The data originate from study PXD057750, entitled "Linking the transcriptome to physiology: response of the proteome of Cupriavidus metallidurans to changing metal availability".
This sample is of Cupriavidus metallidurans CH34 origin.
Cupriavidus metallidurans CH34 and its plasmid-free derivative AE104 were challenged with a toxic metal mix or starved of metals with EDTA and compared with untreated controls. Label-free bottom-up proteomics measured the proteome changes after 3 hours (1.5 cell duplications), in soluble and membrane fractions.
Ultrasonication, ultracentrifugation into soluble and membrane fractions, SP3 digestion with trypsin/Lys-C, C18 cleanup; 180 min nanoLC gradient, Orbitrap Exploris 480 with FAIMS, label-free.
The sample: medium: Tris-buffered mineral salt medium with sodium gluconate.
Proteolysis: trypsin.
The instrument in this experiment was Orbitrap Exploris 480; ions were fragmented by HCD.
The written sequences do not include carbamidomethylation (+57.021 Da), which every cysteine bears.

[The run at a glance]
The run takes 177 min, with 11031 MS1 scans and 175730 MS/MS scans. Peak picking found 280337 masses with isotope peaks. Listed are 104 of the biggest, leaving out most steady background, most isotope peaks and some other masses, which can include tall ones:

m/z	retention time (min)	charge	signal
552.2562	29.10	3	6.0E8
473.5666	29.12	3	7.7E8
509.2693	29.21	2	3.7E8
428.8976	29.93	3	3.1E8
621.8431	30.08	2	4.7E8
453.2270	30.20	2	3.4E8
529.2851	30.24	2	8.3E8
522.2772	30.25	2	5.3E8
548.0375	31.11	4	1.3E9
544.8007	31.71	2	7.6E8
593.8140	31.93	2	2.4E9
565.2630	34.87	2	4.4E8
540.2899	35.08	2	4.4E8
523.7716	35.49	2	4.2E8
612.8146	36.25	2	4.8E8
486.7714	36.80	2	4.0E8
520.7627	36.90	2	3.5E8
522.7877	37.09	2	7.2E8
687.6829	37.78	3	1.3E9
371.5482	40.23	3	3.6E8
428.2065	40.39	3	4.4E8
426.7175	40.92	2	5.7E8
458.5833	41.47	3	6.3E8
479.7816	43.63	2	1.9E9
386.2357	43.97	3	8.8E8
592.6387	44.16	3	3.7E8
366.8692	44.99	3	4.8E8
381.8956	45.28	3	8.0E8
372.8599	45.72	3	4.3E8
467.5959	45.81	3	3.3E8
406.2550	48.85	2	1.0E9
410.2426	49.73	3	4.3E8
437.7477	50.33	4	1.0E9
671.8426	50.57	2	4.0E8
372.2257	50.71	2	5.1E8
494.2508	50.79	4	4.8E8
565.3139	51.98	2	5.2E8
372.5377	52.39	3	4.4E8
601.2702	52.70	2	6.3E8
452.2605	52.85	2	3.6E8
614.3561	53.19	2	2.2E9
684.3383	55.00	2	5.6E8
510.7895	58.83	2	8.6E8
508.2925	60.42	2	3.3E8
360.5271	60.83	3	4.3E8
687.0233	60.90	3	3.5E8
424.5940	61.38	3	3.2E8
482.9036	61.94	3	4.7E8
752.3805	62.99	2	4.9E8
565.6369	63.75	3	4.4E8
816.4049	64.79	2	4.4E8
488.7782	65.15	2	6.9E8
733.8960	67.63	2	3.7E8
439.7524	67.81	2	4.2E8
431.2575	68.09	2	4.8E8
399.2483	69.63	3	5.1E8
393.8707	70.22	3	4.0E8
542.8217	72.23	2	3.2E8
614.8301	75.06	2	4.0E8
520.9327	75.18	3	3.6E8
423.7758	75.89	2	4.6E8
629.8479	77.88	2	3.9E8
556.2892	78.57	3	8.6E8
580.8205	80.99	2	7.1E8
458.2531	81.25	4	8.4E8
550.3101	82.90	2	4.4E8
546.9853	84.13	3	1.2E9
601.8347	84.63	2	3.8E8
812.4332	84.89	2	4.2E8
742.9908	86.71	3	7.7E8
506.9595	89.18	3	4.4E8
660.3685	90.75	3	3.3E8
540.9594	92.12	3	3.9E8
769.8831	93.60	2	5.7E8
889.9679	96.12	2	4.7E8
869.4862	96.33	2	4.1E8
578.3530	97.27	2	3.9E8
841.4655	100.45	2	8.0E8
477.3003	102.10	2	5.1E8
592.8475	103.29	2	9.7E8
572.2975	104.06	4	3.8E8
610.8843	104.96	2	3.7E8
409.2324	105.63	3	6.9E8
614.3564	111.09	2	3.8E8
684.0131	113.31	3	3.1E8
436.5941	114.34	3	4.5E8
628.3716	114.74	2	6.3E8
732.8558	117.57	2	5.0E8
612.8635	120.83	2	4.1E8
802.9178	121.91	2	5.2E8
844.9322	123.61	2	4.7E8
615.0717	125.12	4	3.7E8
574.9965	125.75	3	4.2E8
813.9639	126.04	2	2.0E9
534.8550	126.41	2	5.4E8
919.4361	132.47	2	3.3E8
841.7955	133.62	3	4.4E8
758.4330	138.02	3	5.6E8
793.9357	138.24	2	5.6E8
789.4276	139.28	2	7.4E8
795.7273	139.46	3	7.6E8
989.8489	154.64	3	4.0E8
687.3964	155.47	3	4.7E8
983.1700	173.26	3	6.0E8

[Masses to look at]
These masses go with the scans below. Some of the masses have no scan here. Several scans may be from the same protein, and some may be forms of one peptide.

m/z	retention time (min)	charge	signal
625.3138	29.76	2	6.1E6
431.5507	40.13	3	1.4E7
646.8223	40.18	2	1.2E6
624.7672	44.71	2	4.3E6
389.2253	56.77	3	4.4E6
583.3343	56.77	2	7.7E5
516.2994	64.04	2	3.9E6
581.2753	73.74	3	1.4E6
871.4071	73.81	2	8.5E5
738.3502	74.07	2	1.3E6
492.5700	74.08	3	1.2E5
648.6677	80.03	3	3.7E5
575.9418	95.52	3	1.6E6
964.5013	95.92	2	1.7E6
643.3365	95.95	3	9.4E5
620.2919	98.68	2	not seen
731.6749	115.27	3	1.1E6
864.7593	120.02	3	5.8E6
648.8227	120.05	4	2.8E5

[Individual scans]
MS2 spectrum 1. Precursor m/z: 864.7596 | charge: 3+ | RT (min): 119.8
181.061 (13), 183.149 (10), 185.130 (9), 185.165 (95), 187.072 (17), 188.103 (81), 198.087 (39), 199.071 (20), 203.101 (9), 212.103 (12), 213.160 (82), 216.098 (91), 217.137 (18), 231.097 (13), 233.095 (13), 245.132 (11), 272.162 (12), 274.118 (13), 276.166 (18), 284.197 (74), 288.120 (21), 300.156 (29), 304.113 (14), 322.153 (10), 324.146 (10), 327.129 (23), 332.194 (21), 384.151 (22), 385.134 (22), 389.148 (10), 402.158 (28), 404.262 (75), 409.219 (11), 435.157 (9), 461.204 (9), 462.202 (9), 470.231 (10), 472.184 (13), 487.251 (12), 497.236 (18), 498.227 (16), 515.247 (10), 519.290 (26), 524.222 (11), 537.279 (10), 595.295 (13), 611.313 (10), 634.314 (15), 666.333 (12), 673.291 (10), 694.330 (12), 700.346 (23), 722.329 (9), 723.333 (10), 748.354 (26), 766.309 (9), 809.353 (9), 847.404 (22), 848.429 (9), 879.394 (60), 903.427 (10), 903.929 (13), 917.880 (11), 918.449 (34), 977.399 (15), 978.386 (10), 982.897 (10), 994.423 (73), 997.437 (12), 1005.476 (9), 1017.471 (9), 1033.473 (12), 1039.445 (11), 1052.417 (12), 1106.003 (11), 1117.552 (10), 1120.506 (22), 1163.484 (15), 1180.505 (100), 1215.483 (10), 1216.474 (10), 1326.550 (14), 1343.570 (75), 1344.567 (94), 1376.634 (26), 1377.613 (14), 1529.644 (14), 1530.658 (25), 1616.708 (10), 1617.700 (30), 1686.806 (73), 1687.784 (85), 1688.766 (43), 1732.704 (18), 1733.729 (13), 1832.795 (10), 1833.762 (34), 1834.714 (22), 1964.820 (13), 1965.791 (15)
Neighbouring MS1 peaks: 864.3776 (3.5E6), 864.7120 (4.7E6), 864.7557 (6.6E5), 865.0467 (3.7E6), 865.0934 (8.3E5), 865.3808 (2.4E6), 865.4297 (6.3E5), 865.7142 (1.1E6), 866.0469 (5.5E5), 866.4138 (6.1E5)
Fragment assignments:
185.165,a2
213.160,b2
284.197,b3
300.156,internal VAE
409.219,y3
537.279,y4
700.346,y5
847.404,y6
903.427,y17-H2O²⁺
903.929,y17-H2O²⁺ M+1
918.449,y7
1005.476,y18²⁺
1033.473,y8
1120.506,y9
1376.634,y13
1686.806,y16
Top candidate: VLAVAEWHPNVGGAASDAFYQSFR
How sure: 0.99
Probable second peptide in the scan: NTEGLLMTDSWYWDMNDDTRK [z=3] - b2 216.098, y3 404.262, b5 515.247, y4 519.290, y5 634.314, y6 748.354, y7 879.394, y8 994.423, y9 1180.505, y10 1343.570, y11 1529.644

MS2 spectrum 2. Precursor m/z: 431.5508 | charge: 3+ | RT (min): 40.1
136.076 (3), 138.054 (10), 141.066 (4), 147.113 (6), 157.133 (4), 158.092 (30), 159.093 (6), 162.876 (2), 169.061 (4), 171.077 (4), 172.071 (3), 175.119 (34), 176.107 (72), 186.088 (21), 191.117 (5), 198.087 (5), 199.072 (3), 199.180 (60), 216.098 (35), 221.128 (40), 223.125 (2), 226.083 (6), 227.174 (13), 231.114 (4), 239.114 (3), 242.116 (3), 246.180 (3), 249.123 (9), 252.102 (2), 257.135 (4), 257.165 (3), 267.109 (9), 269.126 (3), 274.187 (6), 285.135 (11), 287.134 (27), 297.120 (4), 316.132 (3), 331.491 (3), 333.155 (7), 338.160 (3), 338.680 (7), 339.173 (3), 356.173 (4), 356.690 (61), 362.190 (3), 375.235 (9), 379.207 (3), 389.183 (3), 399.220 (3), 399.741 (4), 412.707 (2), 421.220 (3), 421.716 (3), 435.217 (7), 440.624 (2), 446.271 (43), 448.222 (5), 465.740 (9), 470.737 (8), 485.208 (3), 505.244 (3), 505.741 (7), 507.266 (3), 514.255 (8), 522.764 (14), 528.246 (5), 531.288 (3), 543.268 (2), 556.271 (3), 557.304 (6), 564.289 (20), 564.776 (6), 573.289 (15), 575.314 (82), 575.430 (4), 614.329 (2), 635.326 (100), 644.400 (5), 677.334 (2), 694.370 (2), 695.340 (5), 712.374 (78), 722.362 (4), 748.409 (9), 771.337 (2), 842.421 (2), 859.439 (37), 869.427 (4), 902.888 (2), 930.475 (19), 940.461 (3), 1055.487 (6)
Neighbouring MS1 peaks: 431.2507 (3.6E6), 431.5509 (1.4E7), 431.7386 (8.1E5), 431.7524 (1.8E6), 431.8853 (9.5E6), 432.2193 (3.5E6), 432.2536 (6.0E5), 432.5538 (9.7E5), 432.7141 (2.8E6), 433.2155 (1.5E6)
Fragment assignments:
158.092,y1-NH3
175.119,y1
186.088,internal NA
198.087,internal TN-H2O
216.098,internal TN
221.128,a2
231.114,b2-H2O
239.114,internal HE-CO
249.123,b2
267.109,internal HE
269.126,internal TNA-H2O
274.187,y2
285.135,internal FH
287.134,internal TNA
333.155,internal NAF
356.173,internal AFH
356.690,y6²⁺
375.235,y3
421.220,y7-H2O²⁺
421.716,y7-NH3²⁺
446.271,y4
465.740,y8²⁺
514.255,y9-NH3²⁺
522.764,y9²⁺
557.304,y5-H2O
564.289,y10-H2O²⁺
564.776,y10-NH3²⁺
573.289,y10²⁺
575.314,y5
695.340,y6-NH3
712.374,y6
842.421,y7-NH3
859.439,y7
930.475,y8
Top candidate: FTNAFHEATVR
How sure: 0.99
Probable second peptide in the scan: LIAGQGFR [z=2] - b2 227.174, y3 379.207, y4 507.266, y6 635.326, y7 748.409

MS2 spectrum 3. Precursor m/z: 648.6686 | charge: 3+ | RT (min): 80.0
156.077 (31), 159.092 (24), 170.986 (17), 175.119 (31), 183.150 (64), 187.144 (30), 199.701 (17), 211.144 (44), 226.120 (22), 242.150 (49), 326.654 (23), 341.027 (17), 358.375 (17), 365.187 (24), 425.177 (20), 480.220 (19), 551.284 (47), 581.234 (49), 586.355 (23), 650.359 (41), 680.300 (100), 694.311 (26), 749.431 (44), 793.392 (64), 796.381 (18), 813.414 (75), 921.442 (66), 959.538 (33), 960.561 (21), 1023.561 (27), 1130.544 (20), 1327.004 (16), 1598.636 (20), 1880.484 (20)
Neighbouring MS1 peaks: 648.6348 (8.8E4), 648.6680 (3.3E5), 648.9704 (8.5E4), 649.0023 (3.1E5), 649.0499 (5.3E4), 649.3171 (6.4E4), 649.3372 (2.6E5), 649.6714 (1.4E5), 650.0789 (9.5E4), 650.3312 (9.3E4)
Fragment assignments:
183.150,internal PL-CO
211.144,internal PL
226.120,internal QP
242.150,internal LQ
365.187,y3
480.220,internal DHQV
551.284,y5
581.234,b5
586.355,y6-CH4SO
650.359,y6
680.300,b6
793.392,b7
796.381,y7-NH3
813.414,y7
921.442,b8
1023.561,y9
Top candidate: AEDHQVLQPLYVSVM(ox)AK
How sure: 0.99

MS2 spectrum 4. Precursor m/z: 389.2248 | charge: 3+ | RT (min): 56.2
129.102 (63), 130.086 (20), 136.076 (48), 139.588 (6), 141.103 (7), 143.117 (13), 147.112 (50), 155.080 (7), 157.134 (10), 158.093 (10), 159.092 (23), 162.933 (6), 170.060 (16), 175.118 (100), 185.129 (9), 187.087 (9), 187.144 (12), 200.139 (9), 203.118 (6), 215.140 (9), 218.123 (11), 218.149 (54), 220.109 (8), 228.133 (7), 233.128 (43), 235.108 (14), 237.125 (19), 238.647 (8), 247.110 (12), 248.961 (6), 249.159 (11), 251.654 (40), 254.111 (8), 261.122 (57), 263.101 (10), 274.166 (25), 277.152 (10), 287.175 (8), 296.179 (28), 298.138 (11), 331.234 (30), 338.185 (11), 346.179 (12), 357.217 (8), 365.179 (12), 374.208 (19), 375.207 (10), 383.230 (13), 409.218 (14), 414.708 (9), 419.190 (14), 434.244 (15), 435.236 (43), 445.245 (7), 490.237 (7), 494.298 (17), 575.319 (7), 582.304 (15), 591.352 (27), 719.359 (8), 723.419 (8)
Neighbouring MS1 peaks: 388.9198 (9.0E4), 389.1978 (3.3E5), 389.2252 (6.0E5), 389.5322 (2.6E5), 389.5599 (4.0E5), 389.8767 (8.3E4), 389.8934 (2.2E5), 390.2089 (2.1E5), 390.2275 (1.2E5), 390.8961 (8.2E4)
Fragment assignments:
129.102,y1-H2O
130.086,y1-NH3
136.076,Y immonium
147.112,y1
200.139,y2-H2O
218.149,y2
296.179,y5²⁺
331.234,y3
357.217,b3
374.208,internal PYI
409.218,b7-H2O²⁺
445.245,internal APYI
494.298,y4
575.319,b5
591.352,y5
Top candidate: IKDFAPYIAK
How sure: 0.99

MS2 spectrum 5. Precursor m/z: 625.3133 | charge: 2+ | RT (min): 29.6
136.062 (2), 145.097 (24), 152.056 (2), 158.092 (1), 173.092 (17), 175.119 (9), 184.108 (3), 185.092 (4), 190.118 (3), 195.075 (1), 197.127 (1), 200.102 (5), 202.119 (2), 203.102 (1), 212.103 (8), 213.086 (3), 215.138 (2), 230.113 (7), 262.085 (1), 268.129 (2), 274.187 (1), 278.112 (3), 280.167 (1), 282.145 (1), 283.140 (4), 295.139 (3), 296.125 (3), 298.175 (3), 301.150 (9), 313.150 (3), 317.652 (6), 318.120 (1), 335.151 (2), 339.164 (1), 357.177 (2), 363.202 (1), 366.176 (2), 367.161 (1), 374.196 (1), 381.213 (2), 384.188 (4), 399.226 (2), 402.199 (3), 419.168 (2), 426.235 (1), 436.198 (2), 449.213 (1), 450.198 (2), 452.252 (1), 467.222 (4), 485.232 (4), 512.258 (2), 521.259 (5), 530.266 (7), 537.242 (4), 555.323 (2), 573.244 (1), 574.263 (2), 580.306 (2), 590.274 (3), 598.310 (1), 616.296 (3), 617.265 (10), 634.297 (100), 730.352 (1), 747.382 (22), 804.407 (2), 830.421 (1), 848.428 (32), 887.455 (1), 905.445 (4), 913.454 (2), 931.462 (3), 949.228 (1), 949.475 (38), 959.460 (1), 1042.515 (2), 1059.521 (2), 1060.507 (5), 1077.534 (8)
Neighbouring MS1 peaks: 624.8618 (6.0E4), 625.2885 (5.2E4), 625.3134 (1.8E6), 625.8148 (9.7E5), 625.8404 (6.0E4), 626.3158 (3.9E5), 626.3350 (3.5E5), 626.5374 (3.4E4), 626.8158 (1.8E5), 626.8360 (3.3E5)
Fragment assignments:
145.097,a2
158.092,y1-NH3
173.092,b2
175.119,y1
185.092,internal TT-H2O
197.127,internal TL-H2O
200.102,internal AQ
202.119,internal QT-CO
203.102,internal TT
212.103,internal QT-H2O
215.138,internal TL
230.113,internal QT
262.085,internal TC
283.140,b3-H2O
301.150,b3
317.652,y5²⁺
318.120,y2-NH3
335.151,y2
374.196,y6²⁺
384.188,b4-H2O
402.199,b4
419.168,y3-NH3
436.198,y3
485.232,b5-H2O
530.266,y9-H2O²⁺
537.242,y4
617.265,y5-NH3
634.297,y5
730.352,y6-NH3
747.382,y6
830.421,y7-H2O
848.428,y7
931.462,y8-H2O
949.475,y8
1059.521,y9-H2O
1060.507,y9-NH3
1077.534,y9
Top candidate: TAQTTLPTTCR
How sure: 0.99

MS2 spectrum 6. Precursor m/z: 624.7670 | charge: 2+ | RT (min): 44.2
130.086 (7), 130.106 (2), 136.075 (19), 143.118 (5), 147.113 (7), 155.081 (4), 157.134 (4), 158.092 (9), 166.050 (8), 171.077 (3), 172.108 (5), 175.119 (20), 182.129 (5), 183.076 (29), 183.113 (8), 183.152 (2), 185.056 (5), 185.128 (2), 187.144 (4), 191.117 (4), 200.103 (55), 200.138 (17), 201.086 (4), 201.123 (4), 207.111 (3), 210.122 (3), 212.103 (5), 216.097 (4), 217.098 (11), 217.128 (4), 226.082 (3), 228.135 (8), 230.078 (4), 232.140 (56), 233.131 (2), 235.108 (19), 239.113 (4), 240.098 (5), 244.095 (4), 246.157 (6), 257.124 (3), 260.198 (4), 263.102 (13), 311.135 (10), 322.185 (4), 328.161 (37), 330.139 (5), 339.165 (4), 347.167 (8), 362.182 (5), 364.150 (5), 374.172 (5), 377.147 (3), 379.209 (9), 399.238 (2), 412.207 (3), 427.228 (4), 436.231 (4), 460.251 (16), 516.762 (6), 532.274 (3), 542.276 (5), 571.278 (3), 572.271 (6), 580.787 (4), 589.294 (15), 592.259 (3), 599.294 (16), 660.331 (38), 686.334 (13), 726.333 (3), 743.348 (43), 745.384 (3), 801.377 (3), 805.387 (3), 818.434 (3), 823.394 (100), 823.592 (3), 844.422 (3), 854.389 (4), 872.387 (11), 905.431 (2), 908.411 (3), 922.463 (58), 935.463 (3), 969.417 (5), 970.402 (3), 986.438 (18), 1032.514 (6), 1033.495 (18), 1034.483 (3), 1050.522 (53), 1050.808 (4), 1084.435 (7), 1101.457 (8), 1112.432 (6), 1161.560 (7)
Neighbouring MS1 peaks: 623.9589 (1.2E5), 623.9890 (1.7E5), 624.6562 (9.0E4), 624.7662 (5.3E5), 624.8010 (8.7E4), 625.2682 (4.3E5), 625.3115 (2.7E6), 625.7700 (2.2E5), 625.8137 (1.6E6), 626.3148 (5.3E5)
Fragment assignments:
136.075,Y immonium
158.092,y1-NH3
175.119,y1
235.108,a2
263.102,b2
322.185,y2
362.182,y3-NH3
377.147,b3
379.209,y3
542.276,y4
599.294,y5
686.334,y6
726.333,y7-NH3
743.348,y7
854.389,y8-H2O
872.387,y8
969.417,y9-NH3
986.438,y9
1084.435,y10-NH3
1101.457,y10
Top candidate: FDNEGSGYGFR
How sure: 0.99
Probable second peptide in the scan: AQQVYAELDGR [z=2] - b2 200.103, y2 232.140, b3 328.161, y3 347.167, b4 427.228, y4 460.251, y5 589.294, y6 660.331, y7 823.394, y8 922.463, y9 1050.522

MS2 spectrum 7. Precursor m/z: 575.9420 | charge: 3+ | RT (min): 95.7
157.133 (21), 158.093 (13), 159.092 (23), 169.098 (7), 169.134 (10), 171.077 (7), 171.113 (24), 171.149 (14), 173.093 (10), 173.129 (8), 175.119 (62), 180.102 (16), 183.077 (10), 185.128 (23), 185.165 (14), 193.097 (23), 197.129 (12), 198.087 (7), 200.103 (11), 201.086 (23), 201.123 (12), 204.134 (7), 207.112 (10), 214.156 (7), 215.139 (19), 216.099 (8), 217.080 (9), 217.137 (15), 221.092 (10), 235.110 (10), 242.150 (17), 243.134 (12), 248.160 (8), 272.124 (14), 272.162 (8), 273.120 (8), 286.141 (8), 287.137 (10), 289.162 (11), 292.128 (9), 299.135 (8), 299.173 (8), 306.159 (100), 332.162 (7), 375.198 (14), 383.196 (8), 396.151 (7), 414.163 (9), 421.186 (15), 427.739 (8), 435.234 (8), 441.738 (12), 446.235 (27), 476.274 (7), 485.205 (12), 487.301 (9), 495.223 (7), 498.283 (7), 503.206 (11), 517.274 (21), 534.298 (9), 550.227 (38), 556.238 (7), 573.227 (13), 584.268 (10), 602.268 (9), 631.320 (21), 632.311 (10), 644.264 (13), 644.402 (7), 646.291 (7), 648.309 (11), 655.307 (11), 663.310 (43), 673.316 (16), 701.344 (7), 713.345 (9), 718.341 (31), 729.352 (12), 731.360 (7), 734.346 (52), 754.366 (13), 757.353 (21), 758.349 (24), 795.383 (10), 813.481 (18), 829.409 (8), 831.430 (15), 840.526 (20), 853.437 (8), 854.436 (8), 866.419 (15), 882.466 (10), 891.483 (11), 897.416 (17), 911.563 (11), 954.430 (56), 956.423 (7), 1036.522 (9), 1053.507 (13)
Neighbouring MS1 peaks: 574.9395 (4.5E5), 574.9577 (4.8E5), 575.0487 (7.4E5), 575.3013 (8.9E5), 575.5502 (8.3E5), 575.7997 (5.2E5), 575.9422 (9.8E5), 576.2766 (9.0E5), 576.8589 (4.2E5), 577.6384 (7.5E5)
Fragment assignments:
158.093,y1-NH3
175.119,y1
198.087,b3-H2O
216.099,b3
242.150,internal AVA
286.141,internal DAV
292.128,internal GYA
299.135,b4-H2O
306.159,y2
332.162,y5²⁺
414.163,b5-H2O
421.186,y3
485.205,b6-H2O
503.206,b6
550.227,y4
584.268,b7-H2O
602.268,b7
646.291,y5-NH3
655.307,b8-H2O
663.310,y5
673.316,b8
734.346,y6
754.366,b9-H2O
829.409,b10
897.416,y7
954.430,y8
1053.507,y9
Top candidate: AGSTDAVAVGYALEDMR
How sure: 0.99

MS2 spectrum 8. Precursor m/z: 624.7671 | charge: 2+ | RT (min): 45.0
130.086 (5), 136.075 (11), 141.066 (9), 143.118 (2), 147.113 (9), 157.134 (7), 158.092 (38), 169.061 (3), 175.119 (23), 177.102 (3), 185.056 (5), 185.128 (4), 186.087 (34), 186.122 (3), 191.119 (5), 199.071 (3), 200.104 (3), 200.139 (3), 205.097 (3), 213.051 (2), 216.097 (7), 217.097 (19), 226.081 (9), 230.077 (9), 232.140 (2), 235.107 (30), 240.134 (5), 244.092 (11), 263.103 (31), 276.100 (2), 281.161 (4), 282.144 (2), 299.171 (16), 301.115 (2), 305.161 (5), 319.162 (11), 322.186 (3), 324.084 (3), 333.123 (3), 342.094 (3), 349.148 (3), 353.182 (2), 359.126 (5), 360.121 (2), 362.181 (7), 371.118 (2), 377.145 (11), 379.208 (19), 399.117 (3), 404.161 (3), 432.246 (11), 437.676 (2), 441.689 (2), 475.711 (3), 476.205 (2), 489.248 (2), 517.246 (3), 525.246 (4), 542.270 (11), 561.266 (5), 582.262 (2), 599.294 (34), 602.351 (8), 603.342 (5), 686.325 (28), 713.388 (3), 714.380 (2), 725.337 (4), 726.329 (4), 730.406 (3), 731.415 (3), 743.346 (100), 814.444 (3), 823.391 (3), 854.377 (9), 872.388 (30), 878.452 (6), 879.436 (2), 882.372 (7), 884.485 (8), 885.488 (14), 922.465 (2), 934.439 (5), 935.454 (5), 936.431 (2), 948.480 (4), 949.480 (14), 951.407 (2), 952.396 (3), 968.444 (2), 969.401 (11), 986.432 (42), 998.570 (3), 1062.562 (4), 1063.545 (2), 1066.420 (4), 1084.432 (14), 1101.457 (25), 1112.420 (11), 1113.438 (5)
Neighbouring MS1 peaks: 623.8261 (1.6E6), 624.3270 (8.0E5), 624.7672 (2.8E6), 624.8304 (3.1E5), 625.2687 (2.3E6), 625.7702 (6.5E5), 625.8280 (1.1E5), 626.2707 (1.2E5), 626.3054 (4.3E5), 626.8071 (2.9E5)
Same precursor as scan 6. The peaks in common include scan 6's y3, y4, y5, y6, y7, y8, y9 and y10.
Fragment assignments:
136.075,Y immonium
158.092,y1-NH3
175.119,y1
177.102,internal GF-CO
205.097,internal GF
216.097,internal NE-CO
226.081,internal NE-H2O
230.077,internal DN
235.107,a2
244.092,internal NE
263.103,b2
301.115,internal NEG
305.161,y2-NH3
322.186,y2
349.148,a3
360.121,b3-NH3
362.181,y3-NH3
377.145,b3
379.208,y3
525.246,y4-NH3
542.270,y4
582.262,y5-NH3
599.294,y5
686.325,y6
725.337,y7-H2O
743.346,y7
854.377,y8-H2O
872.388,y8
969.401,y9-NH3
986.432,y9
1084.432,y10-NH3
1101.457,y10
Top candidate: FDNEGSGYGFR
How sure: 0.99
Probable second peptide in the scan: NAIAM(ox)QGIIGDK [z=2] - y1 147.113, b2 186.087, b3 299.171, y3 319.162, y4 432.246, b5 517.246, y6 602.351, y7 730.406, y9 948.480

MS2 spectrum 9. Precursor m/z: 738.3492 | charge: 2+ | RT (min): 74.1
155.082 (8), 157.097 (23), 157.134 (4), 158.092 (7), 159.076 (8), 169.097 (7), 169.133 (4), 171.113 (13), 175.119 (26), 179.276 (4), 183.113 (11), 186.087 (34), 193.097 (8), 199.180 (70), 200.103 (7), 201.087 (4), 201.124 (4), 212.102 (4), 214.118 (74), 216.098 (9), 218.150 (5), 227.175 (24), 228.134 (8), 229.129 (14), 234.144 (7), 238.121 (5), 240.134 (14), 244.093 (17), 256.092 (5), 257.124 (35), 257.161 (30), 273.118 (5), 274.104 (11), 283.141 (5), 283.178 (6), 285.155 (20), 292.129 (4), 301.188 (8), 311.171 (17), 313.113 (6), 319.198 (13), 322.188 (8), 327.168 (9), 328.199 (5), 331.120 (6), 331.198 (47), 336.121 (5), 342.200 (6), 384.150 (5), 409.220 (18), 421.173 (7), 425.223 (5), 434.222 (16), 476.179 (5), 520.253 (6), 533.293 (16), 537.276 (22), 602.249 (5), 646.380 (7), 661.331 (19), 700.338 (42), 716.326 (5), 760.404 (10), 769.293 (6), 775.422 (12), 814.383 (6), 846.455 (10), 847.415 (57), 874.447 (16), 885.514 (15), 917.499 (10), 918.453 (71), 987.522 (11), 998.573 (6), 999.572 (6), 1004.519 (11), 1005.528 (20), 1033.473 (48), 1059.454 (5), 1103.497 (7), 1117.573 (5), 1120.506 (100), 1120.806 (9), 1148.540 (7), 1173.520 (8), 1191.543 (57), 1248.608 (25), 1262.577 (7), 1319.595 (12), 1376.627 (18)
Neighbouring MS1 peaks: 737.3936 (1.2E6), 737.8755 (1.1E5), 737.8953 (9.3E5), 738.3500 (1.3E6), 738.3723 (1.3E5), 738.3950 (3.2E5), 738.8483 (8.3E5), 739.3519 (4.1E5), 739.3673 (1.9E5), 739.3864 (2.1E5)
Relative to scan 1, the neutral mass is about 1116.57 Da lighter. Recurring here: that scan's y3, y4, y5, y6, y7, y8, y9 and y13.
Fragment assignments:
157.097,b2
158.092,y1-NH3
159.076,internal AS
175.119,y1
186.087,internal GGA
200.103,internal GAA
214.118,b3
216.098,internal QS
256.092,internal ASD-H2O
257.124,internal GGAA
257.161,a4
274.104,internal ASD
285.155,b4
292.129,internal YQ
322.188,y2
409.220,y3
421.173,internal SDAF
520.253,y4-NH3
537.276,y4
700.338,y5
847.415,y6
918.453,y7
1033.473,y8
1120.506,y9
1173.520,y10-H2O
1191.543,y10
1262.577,y11
1319.595,y12
1376.627,y13
Top candidate: VGGAASDAFYQSFR
How sure: 0.99

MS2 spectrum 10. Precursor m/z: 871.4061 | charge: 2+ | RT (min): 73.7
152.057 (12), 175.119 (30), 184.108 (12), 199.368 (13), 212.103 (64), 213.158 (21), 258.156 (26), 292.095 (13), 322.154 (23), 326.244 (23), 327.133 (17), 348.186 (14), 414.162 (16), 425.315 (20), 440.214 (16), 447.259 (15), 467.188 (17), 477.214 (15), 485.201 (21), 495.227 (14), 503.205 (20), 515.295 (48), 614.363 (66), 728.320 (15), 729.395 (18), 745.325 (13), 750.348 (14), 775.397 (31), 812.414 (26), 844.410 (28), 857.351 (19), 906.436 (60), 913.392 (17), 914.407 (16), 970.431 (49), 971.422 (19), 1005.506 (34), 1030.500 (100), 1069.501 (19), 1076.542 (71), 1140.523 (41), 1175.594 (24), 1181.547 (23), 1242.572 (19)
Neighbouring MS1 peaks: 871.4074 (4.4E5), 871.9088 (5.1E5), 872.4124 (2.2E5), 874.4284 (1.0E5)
Against scan 7, the neutral mass is about 15.99 Da heavier. The peaks in common include that scan's b6 and y1. Shifted by that mass: scan 7's y2 to 322.154, y6 to 750.348, y8 to 970.431, y9 to 1069.501.
Fragment assignments:
175.119,y1
258.156,y2-CH4SO
322.154,y2
414.162,b5-H2O
477.214,y8-NH3²⁺
485.201,b6-H2O
503.205,b6
750.348,y6
906.436,y8-CH4SO
970.431,y8
1005.506,y9-CH4SO
1069.501,y9
1076.542,y10-CH4SO
1140.523,y10
Top candidate: AGSTDAVAVGYALEDM(ox)R
How sure: 0.99

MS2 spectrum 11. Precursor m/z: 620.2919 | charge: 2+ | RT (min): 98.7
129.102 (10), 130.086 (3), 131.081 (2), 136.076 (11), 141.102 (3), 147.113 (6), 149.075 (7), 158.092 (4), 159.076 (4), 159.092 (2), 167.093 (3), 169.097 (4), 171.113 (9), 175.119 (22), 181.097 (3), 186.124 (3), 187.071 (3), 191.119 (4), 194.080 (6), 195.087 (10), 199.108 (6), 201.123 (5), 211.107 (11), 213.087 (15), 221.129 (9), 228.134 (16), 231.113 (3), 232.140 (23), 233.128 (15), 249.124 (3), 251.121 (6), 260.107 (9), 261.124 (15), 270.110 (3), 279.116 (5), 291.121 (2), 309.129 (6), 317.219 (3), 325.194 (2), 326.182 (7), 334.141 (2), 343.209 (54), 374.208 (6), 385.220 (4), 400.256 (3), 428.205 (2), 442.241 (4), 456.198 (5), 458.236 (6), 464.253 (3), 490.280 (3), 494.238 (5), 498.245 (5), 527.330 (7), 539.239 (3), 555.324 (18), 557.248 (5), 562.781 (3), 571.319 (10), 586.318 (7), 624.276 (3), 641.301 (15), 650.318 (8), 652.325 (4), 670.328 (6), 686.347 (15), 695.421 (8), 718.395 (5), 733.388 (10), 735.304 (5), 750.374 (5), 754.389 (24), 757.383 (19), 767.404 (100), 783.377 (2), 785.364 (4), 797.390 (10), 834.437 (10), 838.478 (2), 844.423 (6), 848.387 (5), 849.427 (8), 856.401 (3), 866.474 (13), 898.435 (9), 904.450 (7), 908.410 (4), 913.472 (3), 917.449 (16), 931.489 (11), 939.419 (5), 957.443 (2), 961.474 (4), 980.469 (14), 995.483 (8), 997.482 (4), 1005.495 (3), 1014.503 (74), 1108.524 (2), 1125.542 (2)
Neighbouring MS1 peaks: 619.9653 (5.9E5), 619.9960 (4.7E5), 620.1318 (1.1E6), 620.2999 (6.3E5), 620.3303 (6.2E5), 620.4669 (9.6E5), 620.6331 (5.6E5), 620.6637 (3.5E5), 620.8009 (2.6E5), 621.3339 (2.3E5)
Fragment assignments:
158.092,y1-NH3
175.119,y1
260.107,b2
490.280,y4
718.395,y6
849.427,y7
980.469,y8
1108.524,y9
Top candidate: MQMMVEMLAR
How sure: 0.70
Also possible: anything else [0.30]

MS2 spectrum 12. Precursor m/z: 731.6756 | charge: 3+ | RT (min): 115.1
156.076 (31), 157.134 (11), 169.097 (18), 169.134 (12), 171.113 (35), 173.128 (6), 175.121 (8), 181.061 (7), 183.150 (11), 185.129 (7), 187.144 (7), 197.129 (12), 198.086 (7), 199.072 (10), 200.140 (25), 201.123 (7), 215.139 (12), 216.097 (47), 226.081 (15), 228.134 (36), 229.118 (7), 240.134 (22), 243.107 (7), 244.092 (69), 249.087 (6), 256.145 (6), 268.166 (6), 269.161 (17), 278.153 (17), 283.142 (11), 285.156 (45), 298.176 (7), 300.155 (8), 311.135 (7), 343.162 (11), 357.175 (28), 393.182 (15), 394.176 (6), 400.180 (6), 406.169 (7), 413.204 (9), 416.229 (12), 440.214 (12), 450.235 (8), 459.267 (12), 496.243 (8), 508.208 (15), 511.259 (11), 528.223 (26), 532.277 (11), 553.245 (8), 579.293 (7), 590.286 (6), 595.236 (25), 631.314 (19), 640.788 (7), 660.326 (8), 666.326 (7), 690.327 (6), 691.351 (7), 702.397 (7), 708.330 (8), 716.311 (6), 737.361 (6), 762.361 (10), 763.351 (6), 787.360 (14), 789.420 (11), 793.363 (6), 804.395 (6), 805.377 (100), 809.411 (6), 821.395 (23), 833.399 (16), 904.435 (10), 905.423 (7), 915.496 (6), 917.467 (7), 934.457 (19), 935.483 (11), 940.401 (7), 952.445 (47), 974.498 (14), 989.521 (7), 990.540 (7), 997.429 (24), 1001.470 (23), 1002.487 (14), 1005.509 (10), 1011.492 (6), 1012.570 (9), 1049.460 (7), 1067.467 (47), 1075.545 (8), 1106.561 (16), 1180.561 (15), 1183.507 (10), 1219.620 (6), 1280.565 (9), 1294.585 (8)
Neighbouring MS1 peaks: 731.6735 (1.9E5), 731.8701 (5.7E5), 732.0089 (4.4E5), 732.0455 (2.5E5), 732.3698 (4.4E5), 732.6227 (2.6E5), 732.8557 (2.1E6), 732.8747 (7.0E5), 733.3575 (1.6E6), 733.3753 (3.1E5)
Fragment assignments:
175.121,y1
283.142,a2
311.135,b2
394.176,b3-H2O
459.267,y5
631.314,y7
762.361,y8
833.399,y9
904.435,y10
1001.470,y11
Top candidate: FYTFYGN(deam)GLGAPAAMGDAGVGR
How sure: 0.85
Also possible: anything else [0.15]

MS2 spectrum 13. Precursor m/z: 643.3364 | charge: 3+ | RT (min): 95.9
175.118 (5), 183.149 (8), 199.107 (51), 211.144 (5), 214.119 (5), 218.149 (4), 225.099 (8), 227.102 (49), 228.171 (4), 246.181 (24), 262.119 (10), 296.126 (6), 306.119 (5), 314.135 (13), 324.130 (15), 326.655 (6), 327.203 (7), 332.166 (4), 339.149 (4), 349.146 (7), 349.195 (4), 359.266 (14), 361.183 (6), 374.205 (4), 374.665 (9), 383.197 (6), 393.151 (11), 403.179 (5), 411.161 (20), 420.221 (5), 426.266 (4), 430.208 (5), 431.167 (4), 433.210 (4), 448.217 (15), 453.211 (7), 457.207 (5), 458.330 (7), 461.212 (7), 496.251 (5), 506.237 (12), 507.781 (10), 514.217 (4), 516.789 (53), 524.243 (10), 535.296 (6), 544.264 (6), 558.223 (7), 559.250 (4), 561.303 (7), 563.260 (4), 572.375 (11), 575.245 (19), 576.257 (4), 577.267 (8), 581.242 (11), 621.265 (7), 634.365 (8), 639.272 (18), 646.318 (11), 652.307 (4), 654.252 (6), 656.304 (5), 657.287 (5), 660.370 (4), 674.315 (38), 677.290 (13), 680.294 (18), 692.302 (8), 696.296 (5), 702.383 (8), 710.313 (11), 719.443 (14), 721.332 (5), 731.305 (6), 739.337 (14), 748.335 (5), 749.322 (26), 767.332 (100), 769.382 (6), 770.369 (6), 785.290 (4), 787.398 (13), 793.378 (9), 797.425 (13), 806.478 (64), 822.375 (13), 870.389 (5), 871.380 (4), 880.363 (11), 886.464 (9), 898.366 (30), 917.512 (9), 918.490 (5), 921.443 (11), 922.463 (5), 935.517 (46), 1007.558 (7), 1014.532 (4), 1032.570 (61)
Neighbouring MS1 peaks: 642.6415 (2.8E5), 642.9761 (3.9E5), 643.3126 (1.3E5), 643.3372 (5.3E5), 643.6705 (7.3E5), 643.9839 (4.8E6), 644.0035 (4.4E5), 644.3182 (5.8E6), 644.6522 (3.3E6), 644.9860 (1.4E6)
Compared with scan 3, the neutral mass is about 16.00 Da lighter. Shared peaks include scan 3's b5, b6, b7 and b8. Moved by the same mass: that scan's y3 to 349.195, y5 to 535.296, y6 to 634.365, y7 to 797.425, y9 to 1007.558.
Fragment assignments:
218.149,y2
332.166,y3-NH3
349.195,y3
535.296,y5
581.242,b5
634.365,y6
652.307,a6
680.294,b6
793.378,b7
797.425,y7
921.443,b8
1007.558,y9
Top candidate: AEDHQVLQPLYVSVMAK
How sure: 0.90
Probable second peptide in the scan: GEHSIDAGMPESFNVLVK [z=3] - y2 246.181, b3 324.130, y3 359.266, b4 411.161, y5 572.375, b6 639.272, b7 710.313, y6 719.443, b8 767.332, y7 806.478, y8 935.517, y9 1032.570

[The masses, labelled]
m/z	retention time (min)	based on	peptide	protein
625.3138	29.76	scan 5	TAQTTLPTTCR	ABC-type transporter, periplasmic component: HAAT family (Q1LPX0)
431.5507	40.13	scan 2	FTNAFHEATVR	ABC-type transporter, periplasmic component: HAAT family (Q1LPX0)
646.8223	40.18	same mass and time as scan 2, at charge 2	FTNAFHEATVR	ABC-type transporter, periplasmic component: HAAT family (Q1LPX0)
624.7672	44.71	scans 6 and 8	FDNEGSGYGFR	ABC-type transporter, periplasmic component: HAAT family (Q1LPX0)
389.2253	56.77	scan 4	IKDFAPYIAK	ABC-type transporter, periplasmic component: HAAT family (Q1LPX0)
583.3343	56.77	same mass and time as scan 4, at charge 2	IKDFAPYIAK	ABC-type transporter, periplasmic component: HAAT family (Q1LPX0)
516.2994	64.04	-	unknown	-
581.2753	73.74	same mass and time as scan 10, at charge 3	AGSTDAVAVGYALEDM(ox)R	ABC-type transporter, periplasmic component: HAAT family (Q1LPX0)
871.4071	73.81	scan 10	AGSTDAVAVGYALEDM(ox)R	ABC-type transporter, periplasmic component: HAAT family (Q1LPX0)
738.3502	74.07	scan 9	VGGAASDAFYQSFR	ABC-type transporter, periplasmic component: HAAT family (Q1LPX0)
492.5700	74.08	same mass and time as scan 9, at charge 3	VGGAASDAFYQSFR	ABC-type transporter, periplasmic component: HAAT family (Q1LPX0)
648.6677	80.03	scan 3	AEDHQVLQPLYVSVM(ox)AK	ABC-type transporter, periplasmic component: HAAT family (Q1LPX0)
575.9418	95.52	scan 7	AGSTDAVAVGYALEDMR	ABC-type transporter, periplasmic component: HAAT family (Q1LPX0)
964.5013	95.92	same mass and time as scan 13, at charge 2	AEDHQVLQPLYVSVMAK	ABC-type transporter, periplasmic component: HAAT family (Q1LPX0)
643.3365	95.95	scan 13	AEDHQVLQPLYVSVMAK	ABC-type transporter, periplasmic component: HAAT family (Q1LPX0)
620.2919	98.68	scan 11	MQMMVEMLAR (uncertain)	ABC-type transporter, periplasmic component: HAAT family (Q1LPX0), if the peptide is right
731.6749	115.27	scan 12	FYTFYGN(deam)GLGAPAAMGDAGVGR	ABC-type transporter, periplasmic component: HAAT family (Q1LPX0)
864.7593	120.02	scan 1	VLAVAEWHPNVGGAASDAFYQSFR	ABC-type transporter, periplasmic component: HAAT family (Q1LPX0)
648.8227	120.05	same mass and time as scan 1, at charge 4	VLAVAEWHPNVGGAASDAFYQSFR	ABC-type transporter, periplasmic component: HAAT family (Q1LPX0)

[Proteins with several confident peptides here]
- Scans 1, 2, 3, 4, 5, 6, 7, 8, 9, 10, 12 and 13: 9 peptides of ABC-type transporter, periplasmic component: HAAT family (Rmet_0920, Q1LPX0). These scans cover residues 215-224, 258-303, 332-376, 383-393 and 400-410 of its 417 residues. Scan 11 may belong here too.